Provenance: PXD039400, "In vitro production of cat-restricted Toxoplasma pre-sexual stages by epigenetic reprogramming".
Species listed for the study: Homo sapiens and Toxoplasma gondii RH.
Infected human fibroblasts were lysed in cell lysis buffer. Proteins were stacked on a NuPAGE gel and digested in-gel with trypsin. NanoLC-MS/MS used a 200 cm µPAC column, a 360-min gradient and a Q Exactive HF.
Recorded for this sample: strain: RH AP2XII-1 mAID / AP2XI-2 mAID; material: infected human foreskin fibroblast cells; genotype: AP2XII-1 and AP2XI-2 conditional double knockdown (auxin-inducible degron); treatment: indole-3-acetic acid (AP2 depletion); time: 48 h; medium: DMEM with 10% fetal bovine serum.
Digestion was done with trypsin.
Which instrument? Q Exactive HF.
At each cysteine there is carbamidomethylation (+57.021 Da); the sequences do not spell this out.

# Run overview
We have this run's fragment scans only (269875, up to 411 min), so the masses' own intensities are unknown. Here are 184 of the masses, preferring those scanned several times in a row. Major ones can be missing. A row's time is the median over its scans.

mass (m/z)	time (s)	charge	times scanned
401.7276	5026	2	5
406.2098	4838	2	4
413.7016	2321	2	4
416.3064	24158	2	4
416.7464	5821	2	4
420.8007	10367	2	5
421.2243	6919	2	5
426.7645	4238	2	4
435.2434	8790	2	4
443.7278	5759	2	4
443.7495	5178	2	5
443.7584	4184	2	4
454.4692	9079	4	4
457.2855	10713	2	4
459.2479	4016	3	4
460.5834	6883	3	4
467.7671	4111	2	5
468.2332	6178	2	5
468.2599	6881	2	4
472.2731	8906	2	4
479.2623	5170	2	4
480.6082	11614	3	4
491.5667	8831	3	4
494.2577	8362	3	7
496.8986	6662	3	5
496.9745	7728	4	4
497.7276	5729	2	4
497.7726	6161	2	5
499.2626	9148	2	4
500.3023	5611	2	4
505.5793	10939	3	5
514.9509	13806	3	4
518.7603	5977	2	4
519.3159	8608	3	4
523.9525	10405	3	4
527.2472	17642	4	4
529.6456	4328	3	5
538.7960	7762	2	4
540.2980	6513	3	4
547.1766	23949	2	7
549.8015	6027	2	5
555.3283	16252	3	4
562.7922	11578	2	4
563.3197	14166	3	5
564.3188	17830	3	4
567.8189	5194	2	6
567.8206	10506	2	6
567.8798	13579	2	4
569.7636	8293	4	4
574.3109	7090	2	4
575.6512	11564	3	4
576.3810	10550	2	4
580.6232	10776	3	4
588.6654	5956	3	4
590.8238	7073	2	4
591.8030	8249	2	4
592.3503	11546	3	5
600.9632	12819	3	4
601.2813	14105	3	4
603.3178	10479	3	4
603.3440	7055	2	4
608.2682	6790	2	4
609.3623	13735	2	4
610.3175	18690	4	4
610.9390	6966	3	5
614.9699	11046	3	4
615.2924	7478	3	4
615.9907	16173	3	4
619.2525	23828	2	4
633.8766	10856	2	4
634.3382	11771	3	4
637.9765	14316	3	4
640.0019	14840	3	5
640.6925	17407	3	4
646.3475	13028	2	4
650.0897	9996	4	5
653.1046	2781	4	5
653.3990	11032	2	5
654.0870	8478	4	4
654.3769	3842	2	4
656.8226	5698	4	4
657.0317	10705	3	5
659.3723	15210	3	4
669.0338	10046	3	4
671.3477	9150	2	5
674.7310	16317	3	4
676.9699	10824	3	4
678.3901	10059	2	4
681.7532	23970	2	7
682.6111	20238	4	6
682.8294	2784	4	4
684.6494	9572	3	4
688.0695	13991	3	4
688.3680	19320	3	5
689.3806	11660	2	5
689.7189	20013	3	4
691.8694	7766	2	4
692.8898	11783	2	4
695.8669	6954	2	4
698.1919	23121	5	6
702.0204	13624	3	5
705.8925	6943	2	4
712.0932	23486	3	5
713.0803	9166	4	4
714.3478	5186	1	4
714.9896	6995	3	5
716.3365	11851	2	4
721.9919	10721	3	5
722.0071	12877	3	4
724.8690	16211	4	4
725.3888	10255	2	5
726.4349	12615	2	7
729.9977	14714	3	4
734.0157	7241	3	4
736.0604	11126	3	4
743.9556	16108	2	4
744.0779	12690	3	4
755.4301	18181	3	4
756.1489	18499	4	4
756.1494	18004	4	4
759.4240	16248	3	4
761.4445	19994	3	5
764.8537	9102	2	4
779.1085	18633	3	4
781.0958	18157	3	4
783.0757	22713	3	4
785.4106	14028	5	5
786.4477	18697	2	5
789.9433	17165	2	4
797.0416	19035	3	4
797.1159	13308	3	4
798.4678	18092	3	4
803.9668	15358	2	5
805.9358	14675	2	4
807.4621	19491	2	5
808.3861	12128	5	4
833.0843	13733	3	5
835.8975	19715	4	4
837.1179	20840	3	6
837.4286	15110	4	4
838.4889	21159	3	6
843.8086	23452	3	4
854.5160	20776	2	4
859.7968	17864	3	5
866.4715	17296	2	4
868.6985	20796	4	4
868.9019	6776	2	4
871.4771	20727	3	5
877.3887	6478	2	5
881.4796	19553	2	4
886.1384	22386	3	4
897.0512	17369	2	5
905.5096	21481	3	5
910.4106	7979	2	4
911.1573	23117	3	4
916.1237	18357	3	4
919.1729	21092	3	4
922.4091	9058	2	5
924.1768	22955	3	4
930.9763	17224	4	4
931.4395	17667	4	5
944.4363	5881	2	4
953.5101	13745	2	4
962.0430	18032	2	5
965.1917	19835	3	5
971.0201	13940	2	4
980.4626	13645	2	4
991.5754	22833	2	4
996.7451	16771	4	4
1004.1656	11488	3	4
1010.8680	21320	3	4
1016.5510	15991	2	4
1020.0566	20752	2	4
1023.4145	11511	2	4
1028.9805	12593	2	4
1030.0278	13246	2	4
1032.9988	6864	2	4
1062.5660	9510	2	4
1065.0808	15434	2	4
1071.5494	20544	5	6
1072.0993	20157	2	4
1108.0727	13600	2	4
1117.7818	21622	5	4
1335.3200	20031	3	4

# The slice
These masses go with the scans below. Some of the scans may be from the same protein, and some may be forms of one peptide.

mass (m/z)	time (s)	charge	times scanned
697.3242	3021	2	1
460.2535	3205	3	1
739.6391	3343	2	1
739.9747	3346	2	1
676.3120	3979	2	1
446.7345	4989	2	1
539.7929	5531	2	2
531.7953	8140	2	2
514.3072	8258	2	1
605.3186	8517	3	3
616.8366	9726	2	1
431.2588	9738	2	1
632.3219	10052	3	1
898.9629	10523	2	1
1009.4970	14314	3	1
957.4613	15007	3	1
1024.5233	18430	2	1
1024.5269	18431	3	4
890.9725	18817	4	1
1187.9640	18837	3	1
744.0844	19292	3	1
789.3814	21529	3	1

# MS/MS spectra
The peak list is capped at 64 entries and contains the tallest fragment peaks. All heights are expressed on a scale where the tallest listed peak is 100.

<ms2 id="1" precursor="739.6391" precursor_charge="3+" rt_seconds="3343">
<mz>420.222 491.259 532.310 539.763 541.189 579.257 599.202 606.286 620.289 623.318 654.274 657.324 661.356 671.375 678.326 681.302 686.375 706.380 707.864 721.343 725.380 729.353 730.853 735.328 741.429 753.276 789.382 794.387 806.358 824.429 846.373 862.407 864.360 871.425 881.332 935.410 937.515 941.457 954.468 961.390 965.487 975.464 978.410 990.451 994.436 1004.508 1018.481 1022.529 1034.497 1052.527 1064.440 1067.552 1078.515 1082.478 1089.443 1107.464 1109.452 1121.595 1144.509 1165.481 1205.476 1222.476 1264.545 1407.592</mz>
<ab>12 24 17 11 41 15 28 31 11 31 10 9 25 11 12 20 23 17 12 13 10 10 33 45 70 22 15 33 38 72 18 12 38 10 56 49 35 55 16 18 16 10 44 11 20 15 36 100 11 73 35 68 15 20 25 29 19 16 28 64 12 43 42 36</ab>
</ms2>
Best match: HWDCPGAGLDENEEDASSAR at M+1, high
Protein: Importin-beta N-terminal domain-containing protein (TGRH88_043310, A0A7J6JYZ1, Toxoplasma gondii)
Matched peaks: 420.222: y4+, 491.259: y5+, 599.202: b4+, 606.286: y6+, 735.328: y7+, 753.276: b6+, 846.373: y8-H2O+, 864.360: y8+, 881.332: b8+, 961.390: y9-NH3+, 978.410: y9+, 994.436: b9+, 1089.443: y10-H2O+, 1107.464: y10+, 1109.452: b10+, 1205.476: y11-NH3+, 1222.476: y11+

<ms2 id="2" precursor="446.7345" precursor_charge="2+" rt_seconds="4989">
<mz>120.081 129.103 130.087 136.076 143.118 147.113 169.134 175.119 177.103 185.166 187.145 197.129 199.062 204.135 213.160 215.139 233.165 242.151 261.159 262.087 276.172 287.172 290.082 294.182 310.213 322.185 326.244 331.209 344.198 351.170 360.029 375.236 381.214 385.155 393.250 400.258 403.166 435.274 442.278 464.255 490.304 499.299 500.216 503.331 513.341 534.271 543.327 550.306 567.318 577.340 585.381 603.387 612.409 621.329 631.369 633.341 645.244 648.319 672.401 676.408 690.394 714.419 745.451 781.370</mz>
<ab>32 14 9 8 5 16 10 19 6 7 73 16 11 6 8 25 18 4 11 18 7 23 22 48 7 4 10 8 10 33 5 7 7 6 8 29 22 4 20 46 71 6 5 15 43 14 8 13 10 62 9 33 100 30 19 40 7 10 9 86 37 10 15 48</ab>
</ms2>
Best match: CELPVFK, high
Protein: Importin-beta N-terminal domain-containing protein (TGRH88_043310, A0A7J6JYZ1, Toxoplasma gondii)
Matched peaks: 120.081: Imm-F, 129.103: y1-H2O+, 130.087: y1-NH3+, 147.113: y1+, 262.087: a2+, 276.172: y2-H2O+, 290.082: b2+, 294.182: y2+, 310.213: int LPV, 344.198: int PVF, 385.155: b3-H2O+, 393.250: y3+, 403.166: b3+, 490.304: y4+, 500.216: b4+, 603.387: y5+, 714.419: y6-H2O+
Likely also present: TLVLLM(+15.99)GK (2+, m/z 445.77): 204.135: y2+, 215.139: b2+, 351.170: y3+, 464.255: y4+, 577.340: y5+, 676.408: y6+

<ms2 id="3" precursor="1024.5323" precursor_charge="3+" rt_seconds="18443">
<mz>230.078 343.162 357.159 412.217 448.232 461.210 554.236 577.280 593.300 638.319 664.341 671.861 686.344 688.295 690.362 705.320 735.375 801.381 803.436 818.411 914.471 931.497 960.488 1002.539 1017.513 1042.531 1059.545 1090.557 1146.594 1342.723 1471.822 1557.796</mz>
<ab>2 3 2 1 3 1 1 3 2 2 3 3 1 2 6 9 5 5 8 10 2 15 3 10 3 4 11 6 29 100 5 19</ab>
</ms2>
Best match: DNIYQALIQVCPVSQPVSQQLLECIR, high
Protein: Importin-beta N-terminal domain-containing protein (TGRH88_043310, A0A7J6JYZ1, Toxoplasma gondii)
Matched peaks: 230.078: b2+, 343.162: b3+, 357.159: int VCP, 412.217: int PVSQ, 448.232: y3+, 577.280: y4+, 671.861: y11++, 688.295: b6-NH3+, 690.362: y5+, 705.320: b6+, 801.381: b7-NH3+, 803.436: y6+, 818.411: b7+, 914.471: b8-NH3+, 931.497: b8+, 1042.531: b9-NH3+, 1059.545: b9+, 1146.594: y9+, 1342.723: y11+, 1557.796: y13+

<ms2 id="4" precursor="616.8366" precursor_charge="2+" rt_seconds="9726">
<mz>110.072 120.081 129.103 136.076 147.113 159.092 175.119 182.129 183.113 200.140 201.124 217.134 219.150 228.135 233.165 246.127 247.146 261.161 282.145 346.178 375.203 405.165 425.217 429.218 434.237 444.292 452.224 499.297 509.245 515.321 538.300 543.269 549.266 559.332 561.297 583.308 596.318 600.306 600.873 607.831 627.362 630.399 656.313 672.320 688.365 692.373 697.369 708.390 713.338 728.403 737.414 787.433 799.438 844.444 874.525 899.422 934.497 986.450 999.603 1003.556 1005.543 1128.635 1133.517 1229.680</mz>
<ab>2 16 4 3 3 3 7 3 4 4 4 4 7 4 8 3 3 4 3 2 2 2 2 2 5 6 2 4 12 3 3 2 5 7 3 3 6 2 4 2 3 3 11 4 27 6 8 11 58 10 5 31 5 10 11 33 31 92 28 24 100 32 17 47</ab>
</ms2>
Best match: QVAFVEDVLGR, high
Protein: Uncharacterized protein (BN1205_095800, B6K8N7, Toxoplasma gondii)
Matched peaks: 120.081: Imm-F, 175.119: y1+, 200.140: a2+, 228.135: b2+, 282.145: b3-NH3+, 429.218: b4-NH3+, 444.292: y4+, 607.831: precursor-H2O++, 688.365: y6+, 787.433: y7+, 934.497: y8+, 1005.543: y9+
Likely also present: VFSWGFGGYGR (2+, m/z 616.80): 247.146: b2+, 452.224: y4+, 509.245: y5+, 656.313: y6+, 713.338: y7+, 899.422: y8+, 986.450: y9+, 1133.517: y10+

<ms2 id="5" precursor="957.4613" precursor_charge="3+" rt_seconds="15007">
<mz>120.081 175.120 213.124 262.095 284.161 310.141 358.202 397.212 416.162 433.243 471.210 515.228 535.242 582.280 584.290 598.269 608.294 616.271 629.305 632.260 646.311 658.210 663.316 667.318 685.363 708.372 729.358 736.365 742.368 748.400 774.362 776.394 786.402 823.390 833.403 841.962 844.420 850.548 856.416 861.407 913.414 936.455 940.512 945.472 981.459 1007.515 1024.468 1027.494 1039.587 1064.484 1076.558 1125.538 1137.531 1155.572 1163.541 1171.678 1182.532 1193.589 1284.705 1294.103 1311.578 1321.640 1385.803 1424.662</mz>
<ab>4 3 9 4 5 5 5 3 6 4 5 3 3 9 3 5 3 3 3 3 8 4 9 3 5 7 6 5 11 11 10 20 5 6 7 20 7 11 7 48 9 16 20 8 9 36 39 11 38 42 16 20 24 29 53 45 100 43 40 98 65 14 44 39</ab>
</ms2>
Best match: (+42.01)-AVAPPDPQQLCQVLEGTYSQNEEVR, fairly high
Protein: Importin-beta N-terminal domain-containing protein (TGRH88_043310, A0A7J6JYZ1, Toxoplasma gondii)
Matched peaks: 175.120: y1+, 213.124: b2+, 284.161: b3+, 310.141: int PPD, 646.311: y5+, 774.362: y6+, 861.407: y7+, 1024.468: y8+, 1125.538: y9+, 1182.532: y10+, 1294.103: y22++, 1311.578: y11+, 1424.662: y12+

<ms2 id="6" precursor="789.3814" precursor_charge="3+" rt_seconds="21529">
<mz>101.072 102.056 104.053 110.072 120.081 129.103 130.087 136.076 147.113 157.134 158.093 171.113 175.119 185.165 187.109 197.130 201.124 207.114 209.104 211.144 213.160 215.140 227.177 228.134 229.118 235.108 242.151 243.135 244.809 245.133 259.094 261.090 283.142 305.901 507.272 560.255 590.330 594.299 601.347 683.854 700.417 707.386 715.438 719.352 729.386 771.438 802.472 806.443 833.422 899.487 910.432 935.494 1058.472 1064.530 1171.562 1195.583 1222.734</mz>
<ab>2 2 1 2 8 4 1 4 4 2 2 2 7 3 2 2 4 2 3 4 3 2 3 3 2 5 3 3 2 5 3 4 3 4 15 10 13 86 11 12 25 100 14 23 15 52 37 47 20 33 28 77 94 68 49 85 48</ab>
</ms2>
Best match: DVNDKEDLEIMEEVLSNFAR, high
Protein: Uncharacterized protein (BN1205_095800, B6K8N7, Toxoplasma gondii)
Matched peaks: 102.056: Imm-E, 104.053: Imm-M, 120.081: Imm-F, 158.093: y1-NH3+, 175.119: y1+, 185.165: int VL-CO, 187.109: a2+, 201.124: int LS, 213.160: int VL, 215.140: int LE-CO, 229.118: int DL, 243.135: int LE, 245.133: int IM, 259.094: int EE, 261.090: int ME, 507.272: y4+, 594.299: y5+, 707.386: y6+, 719.352: y12++, 806.443: y7+, 833.422: y14++, 935.494: y8+, 1058.472: b9+, 1064.530: y9+, 1171.562: b10+, 1195.583: y10+

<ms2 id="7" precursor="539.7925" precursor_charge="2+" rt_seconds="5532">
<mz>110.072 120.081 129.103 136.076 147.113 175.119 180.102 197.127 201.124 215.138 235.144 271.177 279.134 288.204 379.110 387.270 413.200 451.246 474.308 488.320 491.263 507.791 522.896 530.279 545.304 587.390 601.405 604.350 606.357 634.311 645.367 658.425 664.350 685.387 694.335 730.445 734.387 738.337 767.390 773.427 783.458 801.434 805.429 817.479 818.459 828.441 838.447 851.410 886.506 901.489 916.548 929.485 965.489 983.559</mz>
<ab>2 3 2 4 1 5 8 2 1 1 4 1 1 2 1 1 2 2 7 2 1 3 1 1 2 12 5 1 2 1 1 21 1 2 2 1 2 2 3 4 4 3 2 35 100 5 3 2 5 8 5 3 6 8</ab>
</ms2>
Best match: LM(+15.99)CALSVLR, high
Protein: Importin-beta N-terminal domain-containing protein (TGRH88_043310, A0A7J6JYZ1, Toxoplasma gondii)
Matched peaks: 175.119: y1+, 201.124: int LS, 271.177: y2-NH3+, 288.204: y2+, 379.110: int M(+15.99)CA, 387.270: y3+, 474.308: y4+, 507.791: precursor-CH4SO++, 587.390: y5+, 658.425: y6+, 801.434: y7-NH3+, 818.459: y7+, 901.489: y8-CH4SO+, 965.489: y8+

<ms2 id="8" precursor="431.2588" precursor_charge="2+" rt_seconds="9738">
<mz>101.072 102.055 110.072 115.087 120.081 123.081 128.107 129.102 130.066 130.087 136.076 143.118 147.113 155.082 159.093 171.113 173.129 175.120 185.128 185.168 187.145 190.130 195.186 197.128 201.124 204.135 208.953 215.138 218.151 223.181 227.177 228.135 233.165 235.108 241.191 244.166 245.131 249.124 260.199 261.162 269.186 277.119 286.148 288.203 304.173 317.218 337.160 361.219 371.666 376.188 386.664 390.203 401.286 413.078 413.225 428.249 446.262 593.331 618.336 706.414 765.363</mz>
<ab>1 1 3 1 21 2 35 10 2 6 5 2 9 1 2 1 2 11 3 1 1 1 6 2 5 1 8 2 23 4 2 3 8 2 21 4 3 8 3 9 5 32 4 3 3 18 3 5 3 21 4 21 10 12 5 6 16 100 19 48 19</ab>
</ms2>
Best match: no peptide assigned

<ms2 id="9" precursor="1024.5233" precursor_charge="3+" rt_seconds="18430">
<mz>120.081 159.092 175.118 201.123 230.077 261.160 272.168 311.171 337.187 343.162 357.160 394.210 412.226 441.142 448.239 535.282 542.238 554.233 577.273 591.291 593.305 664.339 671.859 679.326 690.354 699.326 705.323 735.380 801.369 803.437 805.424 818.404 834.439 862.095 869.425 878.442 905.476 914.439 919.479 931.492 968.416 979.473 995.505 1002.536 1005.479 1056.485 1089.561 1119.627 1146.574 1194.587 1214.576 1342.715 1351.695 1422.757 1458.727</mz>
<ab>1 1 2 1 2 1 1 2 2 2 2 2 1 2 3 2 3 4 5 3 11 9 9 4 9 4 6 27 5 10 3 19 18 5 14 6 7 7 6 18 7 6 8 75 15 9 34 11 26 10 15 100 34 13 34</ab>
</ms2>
Same precursor as scan 3 and at about the same time. Recurring here: scan 3's b8+, y3+, y4+, y5+, y6+, y9+, y11+ and y11++.
Best match: DNIYQALIQVCPVSQPVSQQLLECIR, fairly high
Protein: Importin-beta N-terminal domain-containing protein (TGRH88_043310, A0A7J6JYZ1, Toxoplasma gondii)
Matched peaks: 175.118: y1+, 230.077: b2+, 343.162: b3+, 357.160: int VCP, 448.239: y3+, 577.273: y4+, 671.859: y11++, 690.354: y5+, 705.323: b6+, 801.369: b7-NH3+, 803.437: y6+, 818.404: b7+, 931.492: b8+, 1146.574: y9+, 1342.715: y11+
Likely also present: LPEEWSQWLGGSSWPGYVRPLPPAAIESPAVAAPAYSR (4+, m/z 1024.03): 593.305: y5+, 664.339: y6+, 735.380: y7+, 1002.536: y10+, 1056.485: b8+

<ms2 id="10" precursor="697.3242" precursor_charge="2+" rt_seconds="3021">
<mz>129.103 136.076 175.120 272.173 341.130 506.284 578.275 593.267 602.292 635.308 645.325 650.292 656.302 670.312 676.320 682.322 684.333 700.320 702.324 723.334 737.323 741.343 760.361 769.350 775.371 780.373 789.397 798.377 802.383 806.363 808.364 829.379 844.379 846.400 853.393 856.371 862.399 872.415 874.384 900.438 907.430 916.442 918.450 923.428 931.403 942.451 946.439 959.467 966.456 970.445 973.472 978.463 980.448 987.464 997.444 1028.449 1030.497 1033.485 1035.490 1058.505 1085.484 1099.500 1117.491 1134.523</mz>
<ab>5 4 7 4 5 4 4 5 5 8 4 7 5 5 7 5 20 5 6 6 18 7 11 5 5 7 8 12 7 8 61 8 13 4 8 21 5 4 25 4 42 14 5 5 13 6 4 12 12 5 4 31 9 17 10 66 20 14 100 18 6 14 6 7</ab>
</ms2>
Best match: GSDVGAVASSCVER, high
Protein: N-acetylglucosaminylphosphatidylinositol deacetylase (BN1205_076450, A0A0F7UWF9, Toxoplasma gondii)
Matched peaks: 175.120: y1+, 650.292: y5+, 737.323: y6+, 808.364: y7+, 907.430: y8+, 978.463: y9+, 1035.490: y10+

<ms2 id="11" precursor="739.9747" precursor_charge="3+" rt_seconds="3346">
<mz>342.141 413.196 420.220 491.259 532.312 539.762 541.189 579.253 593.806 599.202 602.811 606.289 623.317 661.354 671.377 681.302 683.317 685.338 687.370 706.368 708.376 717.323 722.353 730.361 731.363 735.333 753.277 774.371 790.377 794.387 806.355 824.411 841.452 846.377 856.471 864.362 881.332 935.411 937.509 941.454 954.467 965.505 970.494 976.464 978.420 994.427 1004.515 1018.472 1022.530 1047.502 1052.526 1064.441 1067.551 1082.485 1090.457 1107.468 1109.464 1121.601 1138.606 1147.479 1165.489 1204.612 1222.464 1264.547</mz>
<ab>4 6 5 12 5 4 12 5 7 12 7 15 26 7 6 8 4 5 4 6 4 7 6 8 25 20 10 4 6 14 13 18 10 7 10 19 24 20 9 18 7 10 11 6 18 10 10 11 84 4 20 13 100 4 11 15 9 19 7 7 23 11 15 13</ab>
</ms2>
Best match: HWDCPGAGLDENEEDASSAR at M+2, high
Protein: Importin-beta N-terminal domain-containing protein (TGRH88_043310, A0A7J6JYZ1, Toxoplasma gondii)
Matched peaks: 420.220: y4+, 491.259: y5+, 599.202: b4+, 606.289: y6+, 717.323: y7-H2O+, 735.333: y7+, 753.277: b6+, 864.362: y8+, 881.332: b8+, 978.420: y9+, 994.427: b9+, 1107.468: y10+, 1109.464: b10+, 1222.464: y11+

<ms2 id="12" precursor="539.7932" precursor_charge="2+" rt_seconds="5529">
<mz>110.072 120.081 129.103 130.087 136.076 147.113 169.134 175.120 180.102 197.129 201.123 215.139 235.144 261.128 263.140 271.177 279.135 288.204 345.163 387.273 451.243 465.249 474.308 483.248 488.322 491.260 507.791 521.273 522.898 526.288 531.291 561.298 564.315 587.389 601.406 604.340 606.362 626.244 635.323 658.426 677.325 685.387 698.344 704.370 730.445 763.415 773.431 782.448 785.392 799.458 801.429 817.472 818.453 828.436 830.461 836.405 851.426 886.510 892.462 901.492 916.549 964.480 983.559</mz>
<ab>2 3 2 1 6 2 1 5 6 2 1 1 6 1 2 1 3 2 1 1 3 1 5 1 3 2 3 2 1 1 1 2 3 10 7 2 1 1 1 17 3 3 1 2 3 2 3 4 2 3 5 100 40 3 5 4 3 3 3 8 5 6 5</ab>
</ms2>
The same precursor as scan 7 and at about the same time. Recurring here: scan 7's y1+, y2+, y3+, y4+, y5+, y6+ and y7+.
Best match: LM(+15.99)CALSVLR, high
Protein: Importin-beta N-terminal domain-containing protein (TGRH88_043310, A0A7J6JYZ1, Toxoplasma gondii)
Matched peaks: 175.120: y1+, 197.129: b2-CH4SO+, 261.128: b2+, 271.177: y2-NH3+, 288.204: y2+, 345.163: int CAL, 387.273: y3+, 474.308: y4+, 483.248: y8++, 507.791: precursor-CH4SO++, 587.389: y5+, 658.426: y6+, 801.429: y7-NH3+, 818.453: y7+, 901.492: y8-CH4SO+

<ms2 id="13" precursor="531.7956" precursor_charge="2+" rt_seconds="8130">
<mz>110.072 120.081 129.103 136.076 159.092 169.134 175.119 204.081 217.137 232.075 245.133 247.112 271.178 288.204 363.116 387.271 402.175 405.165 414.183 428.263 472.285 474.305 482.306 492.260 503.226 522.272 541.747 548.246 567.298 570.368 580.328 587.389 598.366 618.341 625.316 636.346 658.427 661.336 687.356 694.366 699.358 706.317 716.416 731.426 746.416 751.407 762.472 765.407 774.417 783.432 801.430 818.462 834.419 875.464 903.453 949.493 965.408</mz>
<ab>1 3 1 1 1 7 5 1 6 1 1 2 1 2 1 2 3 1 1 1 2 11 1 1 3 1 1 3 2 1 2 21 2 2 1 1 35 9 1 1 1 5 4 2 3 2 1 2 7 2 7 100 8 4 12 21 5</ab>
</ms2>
Against scan 7, the neutral mass is about 15.99 Da lighter. The peaks in common include that scan's y1+, y2+, y3+, y4+, y5+, y6+ and y7+. Moved by the same mass: scan 7's y8+ to 949.493.
Best match: LMCALSVLR, high
Protein: Importin-beta N-terminal domain-containing protein (TGRH88_043310, A0A7J6JYZ1, Toxoplasma gondii)
Matched peaks: 175.119: y1+, 204.081: int CA-CO, 217.137: a2+, 232.075: int CA, 245.133: b2+, 271.178: y2-NH3+, 288.204: y2+, 363.116: int MCA, 387.271: y3+, 405.165: b3+, 474.305: y4+, 570.368: y5-NH3+, 587.389: y5+, 658.427: y6+, 801.430: y7-NH3+, 818.462: y7+, 949.493: y8+

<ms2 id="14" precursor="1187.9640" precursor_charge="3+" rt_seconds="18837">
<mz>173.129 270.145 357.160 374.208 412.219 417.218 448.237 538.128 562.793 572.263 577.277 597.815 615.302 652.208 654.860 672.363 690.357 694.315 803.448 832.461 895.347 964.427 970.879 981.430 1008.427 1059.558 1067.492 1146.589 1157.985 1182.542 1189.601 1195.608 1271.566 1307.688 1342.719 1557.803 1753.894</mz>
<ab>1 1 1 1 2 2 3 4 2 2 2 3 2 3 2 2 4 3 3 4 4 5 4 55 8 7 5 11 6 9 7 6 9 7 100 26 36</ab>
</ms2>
Best match: TFIKDNIYQALIQVCPVSQPVSQQLLECIR at M+1, fairly high
Protein: Importin-beta N-terminal domain-containing protein (TGRH88_043310, A0A7J6JYZ1, Toxoplasma gondii)
Matched peaks: 357.160: int VCP, 412.219: int PVSQ, 448.237: y3+, 577.277: y4+, 597.815: b10++, 690.357: y5+, 803.448: y6+, 832.461: b7+, 1059.558: y8+, 1146.589: y9+, 1307.688: b11+, 1342.719: y11+, 1557.803: y13+, 1753.894: y15+

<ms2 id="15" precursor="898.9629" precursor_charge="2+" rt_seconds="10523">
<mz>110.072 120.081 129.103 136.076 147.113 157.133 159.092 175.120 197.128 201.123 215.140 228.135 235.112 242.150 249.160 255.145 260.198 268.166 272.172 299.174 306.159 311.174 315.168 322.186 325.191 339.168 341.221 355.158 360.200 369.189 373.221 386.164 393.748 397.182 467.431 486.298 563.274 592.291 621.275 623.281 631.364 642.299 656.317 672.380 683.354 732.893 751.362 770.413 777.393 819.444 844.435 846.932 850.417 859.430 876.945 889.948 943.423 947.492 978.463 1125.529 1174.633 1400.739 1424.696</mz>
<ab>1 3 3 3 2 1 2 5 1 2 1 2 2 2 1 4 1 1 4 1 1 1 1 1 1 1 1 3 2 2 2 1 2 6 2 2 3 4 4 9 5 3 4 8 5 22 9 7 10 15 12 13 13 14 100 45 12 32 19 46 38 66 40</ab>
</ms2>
Best match: (-17.03)-QERPEQVQFWLTPR, high
Protein: Importin-beta N-terminal domain-containing protein (TGRH88_043310, A0A7J6JYZ1, Toxoplasma gondii)
Matched peaks: 120.081: Imm-F, 159.092: Imm-W, 175.120: y1+, 197.128: int LT-H2O, 215.140: int LT, 228.135: int QV, 255.145: y2-NH3+, 272.172: y2+, 355.158: int PEQ, 369.189: a3+, 373.221: y3+, 397.182: b3+, 486.298: y4+, 563.274: b9++, 623.281: b5+, 656.317: b10++, 672.380: y5+, 770.413: y12-NH3++, 819.444: y6+, 850.417: b7+, 889.948: precursor-H2O++, 947.492: y7+, 978.463: b8+, 1125.529: b9+, 1174.633: y9+, 1400.739: y11+, 1424.696: b11+

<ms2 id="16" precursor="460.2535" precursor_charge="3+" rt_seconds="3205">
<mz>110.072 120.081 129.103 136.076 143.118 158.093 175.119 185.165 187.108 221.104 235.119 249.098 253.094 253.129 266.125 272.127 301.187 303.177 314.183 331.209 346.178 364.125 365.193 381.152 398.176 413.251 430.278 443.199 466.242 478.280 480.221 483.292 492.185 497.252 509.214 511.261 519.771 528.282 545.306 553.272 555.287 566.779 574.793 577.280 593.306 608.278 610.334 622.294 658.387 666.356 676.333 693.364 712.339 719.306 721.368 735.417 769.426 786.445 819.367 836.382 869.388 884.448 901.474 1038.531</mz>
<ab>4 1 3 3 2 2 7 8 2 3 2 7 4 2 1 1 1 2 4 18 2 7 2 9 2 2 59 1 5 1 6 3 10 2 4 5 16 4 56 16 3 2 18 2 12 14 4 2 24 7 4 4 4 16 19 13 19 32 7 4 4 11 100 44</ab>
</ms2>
Best match: IVQHDQIDVGVR, high
Protein: Importin-beta N-terminal domain-containing protein (TGRH88_043310, A0A7J6JYZ1, Toxoplasma gondii)
Matched peaks: 110.072: Imm-H, 158.093: y1-NH3+, 175.119: y1+, 185.165: a2+, 253.094: int HD, 266.125: int QH, 272.127: int DVG, 314.183: y3-NH3+, 331.209: y3+, 365.193: int VQH, 381.152: int QHD, 413.251: y4-NH3+, 430.278: y4+, 478.280: b4+, 480.221: int VQHD, 509.214: int QHDQ, 511.261: y9-NH3++, 519.771: y9++, 528.282: y5-NH3+, 545.306: y5+, 574.793: y10-H2O++, 593.306: b5+, 658.387: y6+, 721.368: b6+, 769.426: y7-NH3+, 786.445: y7+, 884.448: y8-NH3+, 901.474: y8+, 1038.531: y9+
Likely also present: FSHATPALSYQR (3+, m/z 459.90): 303.177: y2+, 466.242: y3+, 553.272: y4+, 666.356: y5+, 712.339: b7+

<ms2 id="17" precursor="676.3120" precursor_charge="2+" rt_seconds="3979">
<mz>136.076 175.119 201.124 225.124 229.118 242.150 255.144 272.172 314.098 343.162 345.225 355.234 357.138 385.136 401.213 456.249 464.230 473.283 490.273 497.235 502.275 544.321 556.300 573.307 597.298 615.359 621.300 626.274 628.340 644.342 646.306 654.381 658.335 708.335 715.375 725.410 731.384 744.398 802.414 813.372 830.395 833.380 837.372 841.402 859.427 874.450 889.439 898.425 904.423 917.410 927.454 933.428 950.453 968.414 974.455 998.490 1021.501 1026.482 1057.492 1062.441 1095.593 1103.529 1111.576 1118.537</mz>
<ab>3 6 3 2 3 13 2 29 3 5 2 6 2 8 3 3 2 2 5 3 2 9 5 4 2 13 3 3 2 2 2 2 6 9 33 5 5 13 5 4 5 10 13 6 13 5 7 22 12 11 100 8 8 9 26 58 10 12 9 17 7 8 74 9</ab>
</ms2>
Best match: QSDALESFSDPR, high
Protein: Importin-beta N-terminal domain-containing protein (TGRH88_043310, A0A7J6JYZ1, Toxoplasma gondii)
Matched peaks: 175.119: y1+, 255.144: y2-NH3+, 272.172: y2+, 314.098: b3-NH3+, 385.136: b4-NH3+, 497.235: b5-H2O+, 621.300: y5+, 626.274: b6-H2O+, 708.335: y6+, 837.372: y7+, 933.428: y8-NH3+, 950.453: y8+, 1021.501: y9+, 1062.441: b10-H2O+
Likely also present: IQIAPDSGGLPER (2+, m/z 676.86): 242.150: b2+, 355.234: b3+, 401.213: y3+, 628.340: y6+, 715.375: y7+, 927.454: y9+, 998.490: y10+, 1111.576: y11+

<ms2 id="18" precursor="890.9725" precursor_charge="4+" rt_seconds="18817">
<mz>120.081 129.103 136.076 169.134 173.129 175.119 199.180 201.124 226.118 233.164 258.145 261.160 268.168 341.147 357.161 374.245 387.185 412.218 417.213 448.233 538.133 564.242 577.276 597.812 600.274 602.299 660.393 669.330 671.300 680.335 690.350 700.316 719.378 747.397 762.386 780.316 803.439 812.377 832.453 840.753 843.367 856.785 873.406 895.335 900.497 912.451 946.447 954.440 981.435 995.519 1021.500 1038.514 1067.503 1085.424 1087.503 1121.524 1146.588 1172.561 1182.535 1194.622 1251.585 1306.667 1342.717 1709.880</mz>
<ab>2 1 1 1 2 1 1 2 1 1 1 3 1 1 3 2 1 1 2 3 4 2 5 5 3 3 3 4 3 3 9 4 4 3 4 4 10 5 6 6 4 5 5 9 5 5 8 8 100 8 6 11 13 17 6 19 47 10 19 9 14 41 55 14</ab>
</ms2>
Compared with scan 3, this peptide measures about 489.29 Da heavier. The peaks in common include scan 3's y3+, y4+, y5+, y6+, y9+ and y11+. Moved by the same mass: that scan's b2+ to 719.378 (b6+ here), b3+ to 832.453 (b7+ here), b6+ to 1194.622 (b10+ here).
Best match: TFIKDNIYQALIQVCPVSQPVSQQLLECIR, fairly high
Protein: Importin-beta N-terminal domain-containing protein (TGRH88_043310, A0A7J6JYZ1, Toxoplasma gondii)
Matched peaks: 120.081: Imm-F, 136.076: Imm-Y, 175.119: y1+, 357.161: int VCP, 412.218: int PVSQ, 448.233: y3+, 577.276: y4+, 597.812: b10++, 690.350: y5+, 719.378: b6+, 803.439: y6+, 832.453: b7+, 995.519: b8+, 1146.588: y9+, 1194.622: b10+, 1306.667: b23-H2O++, 1342.717: y11+

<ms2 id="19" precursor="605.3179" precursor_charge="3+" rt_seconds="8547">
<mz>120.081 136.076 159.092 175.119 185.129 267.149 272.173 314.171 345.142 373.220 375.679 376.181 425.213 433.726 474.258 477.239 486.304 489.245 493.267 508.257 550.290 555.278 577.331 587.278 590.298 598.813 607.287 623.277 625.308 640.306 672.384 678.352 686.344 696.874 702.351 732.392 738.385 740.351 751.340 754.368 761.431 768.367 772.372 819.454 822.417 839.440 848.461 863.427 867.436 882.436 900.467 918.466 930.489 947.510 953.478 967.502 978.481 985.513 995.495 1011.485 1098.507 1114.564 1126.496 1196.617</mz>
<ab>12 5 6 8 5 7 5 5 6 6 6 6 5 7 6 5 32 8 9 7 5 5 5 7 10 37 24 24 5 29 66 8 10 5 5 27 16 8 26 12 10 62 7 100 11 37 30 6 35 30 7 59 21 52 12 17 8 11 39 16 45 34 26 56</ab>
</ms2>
Compared with scan 15, the neutral mass is about 17.02 Da heavier. Shared peaks include that scan's y1+, y2+, y3+, y4+, y5+, y6+ and y7+. Shifted by that mass: that scan's b5+ to 640.306, b7+ to 867.436, b8+ to 995.495.
Best match: QERPEQVQFWLTPR, high
Protein: Importin-beta N-terminal domain-containing protein (TGRH88_043310, A0A7J6JYZ1, Toxoplasma gondii)
Matched peaks: 120.081: Imm-F, 159.092: Imm-W, 175.119: y1+, 272.173: y2+, 373.220: y3+, 375.679: b6-H2O++, 425.213: b7-H2O++, 474.258: y7++, 486.304: y4+, 489.245: b8-H2O++, 623.277: b5-NH3+, 640.306: b5+, 672.384: y5+, 751.340: b6-NH3+, 768.367: b6+, 819.454: y6+, 839.440: a7+, 867.436: b7+, 930.489: y7-NH3+, 947.510: y7+, 967.502: a8+, 995.495: b8+

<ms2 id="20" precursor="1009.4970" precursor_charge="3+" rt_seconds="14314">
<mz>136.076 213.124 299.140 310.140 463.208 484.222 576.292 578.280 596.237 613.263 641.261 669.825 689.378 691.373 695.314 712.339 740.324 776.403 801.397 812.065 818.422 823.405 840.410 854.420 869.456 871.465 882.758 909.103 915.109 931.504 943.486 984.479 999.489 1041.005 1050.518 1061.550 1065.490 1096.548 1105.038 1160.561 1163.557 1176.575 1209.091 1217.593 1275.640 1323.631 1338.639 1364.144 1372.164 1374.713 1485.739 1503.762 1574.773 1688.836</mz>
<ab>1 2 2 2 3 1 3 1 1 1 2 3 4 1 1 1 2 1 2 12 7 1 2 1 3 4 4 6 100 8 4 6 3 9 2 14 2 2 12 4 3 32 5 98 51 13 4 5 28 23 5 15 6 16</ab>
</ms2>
Relative to scan 5, this peptide measures about 156.11 Da heavier. The peaks in common include that scan's b2+. Shifted by that mass, divided by the ion's charge: that scan's y10+ to 1338.639 (y11+ here), y22++ to 1372.164 (y23++ here).
Best match: (+42.01)-AVAPPDPQQLCQVLEGTYSQNEEVRR, fairly high
Protein: Importin-beta N-terminal domain-containing protein (TGRH88_043310, A0A7J6JYZ1, Toxoplasma gondii)
Matched peaks: 136.076: Imm-Y, 213.124: b2+, 310.140: int PPD, 669.825: y11++, 840.410: y14++, 915.109: y23+++, 984.479: y16++, 999.489: y8-H2O+, 1041.005: y17++, 1105.038: y18++, 1160.561: y19-NH3++, 1163.557: y9-NH3+, 1209.091: y20-NH3++, 1217.593: y20++, 1323.631: y22++, 1338.639: y11+, 1372.164: y23++, 1688.836: b15+

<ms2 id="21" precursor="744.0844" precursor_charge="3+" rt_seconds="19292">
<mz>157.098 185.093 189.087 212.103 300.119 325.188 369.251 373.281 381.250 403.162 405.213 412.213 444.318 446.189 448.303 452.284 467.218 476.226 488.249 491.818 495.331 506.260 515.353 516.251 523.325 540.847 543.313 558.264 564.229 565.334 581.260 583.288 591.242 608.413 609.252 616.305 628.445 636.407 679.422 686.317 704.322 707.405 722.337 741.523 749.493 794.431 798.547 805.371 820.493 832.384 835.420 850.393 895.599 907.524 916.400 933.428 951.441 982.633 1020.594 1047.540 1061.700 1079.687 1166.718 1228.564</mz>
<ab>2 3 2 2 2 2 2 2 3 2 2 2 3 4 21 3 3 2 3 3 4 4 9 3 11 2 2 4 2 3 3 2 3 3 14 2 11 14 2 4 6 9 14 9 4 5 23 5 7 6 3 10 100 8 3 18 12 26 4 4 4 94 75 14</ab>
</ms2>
Best match: TSEQYLQTISPSPGLLAALLK, high
Protein: Importin-beta N-terminal domain-containing protein (TGRH88_043310, A0A7J6JYZ1, Toxoplasma gondii)
Matched peaks: 157.098: int SP-CO, 185.093: int SP, 189.087: b2+, 300.119: b3-H2O+, 369.251: int LLAA, 373.281: y3+, 381.250: int PGLL, 405.213: int QYL, 444.318: y4+, 446.189: b4+, 448.303: y9++, 491.818: y10++, 506.260: int YLQT, 515.353: y5+, 523.325: int PGLLAA, 565.334: int PSPGLL, 581.260: a5+, 591.242: b5-H2O+, 609.252: b5+, 628.445: y6+, 704.322: b6-H2O+, 722.337: b6+, 741.523: y7+, 798.547: y8+, 832.384: b7-H2O+, 850.393: b7+, 895.599: y9+, 933.428: b8-H2O+, 951.441: b8+, 982.633: y10+, 1079.687: y11+, 1166.718: y12+

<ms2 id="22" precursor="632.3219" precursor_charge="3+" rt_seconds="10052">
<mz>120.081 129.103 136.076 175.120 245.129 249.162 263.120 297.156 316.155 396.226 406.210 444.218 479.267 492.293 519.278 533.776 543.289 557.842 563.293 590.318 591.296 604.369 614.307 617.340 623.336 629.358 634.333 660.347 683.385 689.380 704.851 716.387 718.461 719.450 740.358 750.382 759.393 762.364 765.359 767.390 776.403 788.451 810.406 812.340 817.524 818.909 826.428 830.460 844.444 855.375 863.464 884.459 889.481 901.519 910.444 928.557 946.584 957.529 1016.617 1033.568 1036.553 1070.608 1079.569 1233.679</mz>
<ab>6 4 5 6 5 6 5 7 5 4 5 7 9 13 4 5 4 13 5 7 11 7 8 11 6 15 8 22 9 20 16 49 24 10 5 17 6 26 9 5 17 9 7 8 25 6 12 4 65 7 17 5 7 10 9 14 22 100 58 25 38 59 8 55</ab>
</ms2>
Best match: MSQTDVYLLQSHGLFR, high
Protein: N-acetylglucosaminylphosphatidylinositol deacetylase (BN1205_076450, A0A0F7UWF9, Toxoplasma gondii)
Matched peaks: 120.081: Imm-F, 136.076: Imm-Y, 175.120: y1+, 479.267: y8++, 492.293: y4+, 617.340: y10++, 629.358: y5+, 716.387: y6+, 826.428: y7-H2O+, 844.444: y7+, 957.529: y8+, 1070.608: y9+, 1233.679: y10+

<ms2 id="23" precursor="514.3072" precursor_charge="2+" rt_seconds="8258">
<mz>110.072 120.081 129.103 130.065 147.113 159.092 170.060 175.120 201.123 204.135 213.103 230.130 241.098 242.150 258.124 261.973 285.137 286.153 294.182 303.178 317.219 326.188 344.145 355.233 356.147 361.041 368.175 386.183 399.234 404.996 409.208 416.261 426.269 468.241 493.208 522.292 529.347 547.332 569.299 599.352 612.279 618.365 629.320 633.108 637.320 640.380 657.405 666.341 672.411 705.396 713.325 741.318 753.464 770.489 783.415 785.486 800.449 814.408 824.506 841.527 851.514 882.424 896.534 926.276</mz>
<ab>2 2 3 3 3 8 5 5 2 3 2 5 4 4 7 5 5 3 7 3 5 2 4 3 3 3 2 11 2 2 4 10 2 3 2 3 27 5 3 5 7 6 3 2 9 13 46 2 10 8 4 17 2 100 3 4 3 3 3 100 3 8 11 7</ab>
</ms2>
Best match: WALQIIQR, high
Protein: Importin-beta N-terminal domain-containing protein (TGRH88_043310, A0A7J6JYZ1, Toxoplasma gondii)
Matched peaks: 159.092: Imm-W, 175.120: y1+, 230.130: a2+, 242.150: int LQ, 258.124: b2+, 286.153: y2-NH3+, 303.178: y2+, 355.233: int LQI, 399.234: y3-NH3+, 416.261: y3+, 426.269: int ALQI, 529.347: y4+, 640.380: y5-NH3+, 657.405: y5+, 753.464: y6-NH3+, 770.489: y6+, 824.506: y7-NH3+, 841.527: y7+

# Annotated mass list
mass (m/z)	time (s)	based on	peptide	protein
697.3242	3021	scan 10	GSDVGAVASSCVER	N-acetylglucosaminylphosphatidylinositol deacetylase (A0A0F7UWF9)
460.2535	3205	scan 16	IVQHDQIDVGVR	Importin-beta N-terminal domain-containing protein (A0A7J6JYZ1)
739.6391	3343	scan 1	HWDCPGAGLDENEEDASSAR at M+1	Importin-beta N-terminal domain-containing protein (A0A7J6JYZ1)
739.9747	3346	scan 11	HWDCPGAGLDENEEDASSAR at M+2	Importin-beta N-terminal domain-containing protein (A0A7J6JYZ1)
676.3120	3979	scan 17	QSDALESFSDPR	Importin-beta N-terminal domain-containing protein (A0A7J6JYZ1)
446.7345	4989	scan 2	CELPVFK	Importin-beta N-terminal domain-containing protein (A0A7J6JYZ1)
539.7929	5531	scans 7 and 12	LM(+15.99)CALSVLR	Importin-beta N-terminal domain-containing protein (A0A7J6JYZ1)
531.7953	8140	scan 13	LMCALSVLR	Importin-beta N-terminal domain-containing protein (A0A7J6JYZ1)
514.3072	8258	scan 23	WALQIIQR	Importin-beta N-terminal domain-containing protein (A0A7J6JYZ1)
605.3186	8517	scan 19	QERPEQVQFWLTPR	Importin-beta N-terminal domain-containing protein (A0A7J6JYZ1)
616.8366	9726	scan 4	QVAFVEDVLGR	Uncharacterized protein (B6K8N7)
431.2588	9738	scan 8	unlabelled	-
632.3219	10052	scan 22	MSQTDVYLLQSHGLFR	N-acetylglucosaminylphosphatidylinositol deacetylase (A0A0F7UWF9)
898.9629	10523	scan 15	(-17.03)-QERPEQVQFWLTPR	Importin-beta N-terminal domain-containing protein (A0A7J6JYZ1)
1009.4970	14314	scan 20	(+42.01)-AVAPPDPQQLCQVLEGTYSQNEEVRR	Importin-beta N-terminal domain-containing protein (A0A7J6JYZ1)
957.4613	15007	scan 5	(+42.01)-AVAPPDPQQLCQVLEGTYSQNEEVR	Importin-beta N-terminal domain-containing protein (A0A7J6JYZ1)
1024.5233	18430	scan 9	DNIYQALIQVCPVSQPVSQQLLECIR	Importin-beta N-terminal domain-containing protein (A0A7J6JYZ1)
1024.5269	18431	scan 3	DNIYQALIQVCPVSQPVSQQLLECIR	Importin-beta N-terminal domain-containing protein (A0A7J6JYZ1)
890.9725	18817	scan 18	TFIKDNIYQALIQVCPVSQPVSQQLLECIR	Importin-beta N-terminal domain-containing protein (A0A7J6JYZ1)
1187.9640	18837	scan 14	TFIKDNIYQALIQVCPVSQPVSQQLLECIR at M+1	Importin-beta N-terminal domain-containing protein (A0A7J6JYZ1)
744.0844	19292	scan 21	TSEQYLQTISPSPGLLAALLK	Importin-beta N-terminal domain-containing protein (A0A7J6JYZ1)
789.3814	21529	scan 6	DVNDKEDLEIMEEVLSNFAR	Uncharacterized protein (B6K8N7)

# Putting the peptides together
- Scans 1, 2, 3, 5, 7, 9, 11, 12, 13, 14, 15, 16, 17, 18, 19, 20, 21 and 23: 12 peptides of Importin-beta N-terminal domain-containing protein (TGRH88_043310, A0A7J6JYZ1, Toxoplasma gondii). These scans cover residues 2-60, 74-93, 105-134, 165-173, 276-282, 286-293, 342-355 and 415-426 of its 1095 residues.
- Scans 4 and 6: 2 peptides of Uncharacterized protein (BN1205_095800, B6K8N7, Toxoplasma gondii). These scans cover residues 264-294 of its 327 residues.
- Scans 10 and 22: 2 peptides of N-acetylglucosaminylphosphatidylinositol deacetylase (BN1205_076450, A0A0F7UWF9, Toxoplasma gondii). These scans cover residues 73-86 and 301-316 of its 383 residues.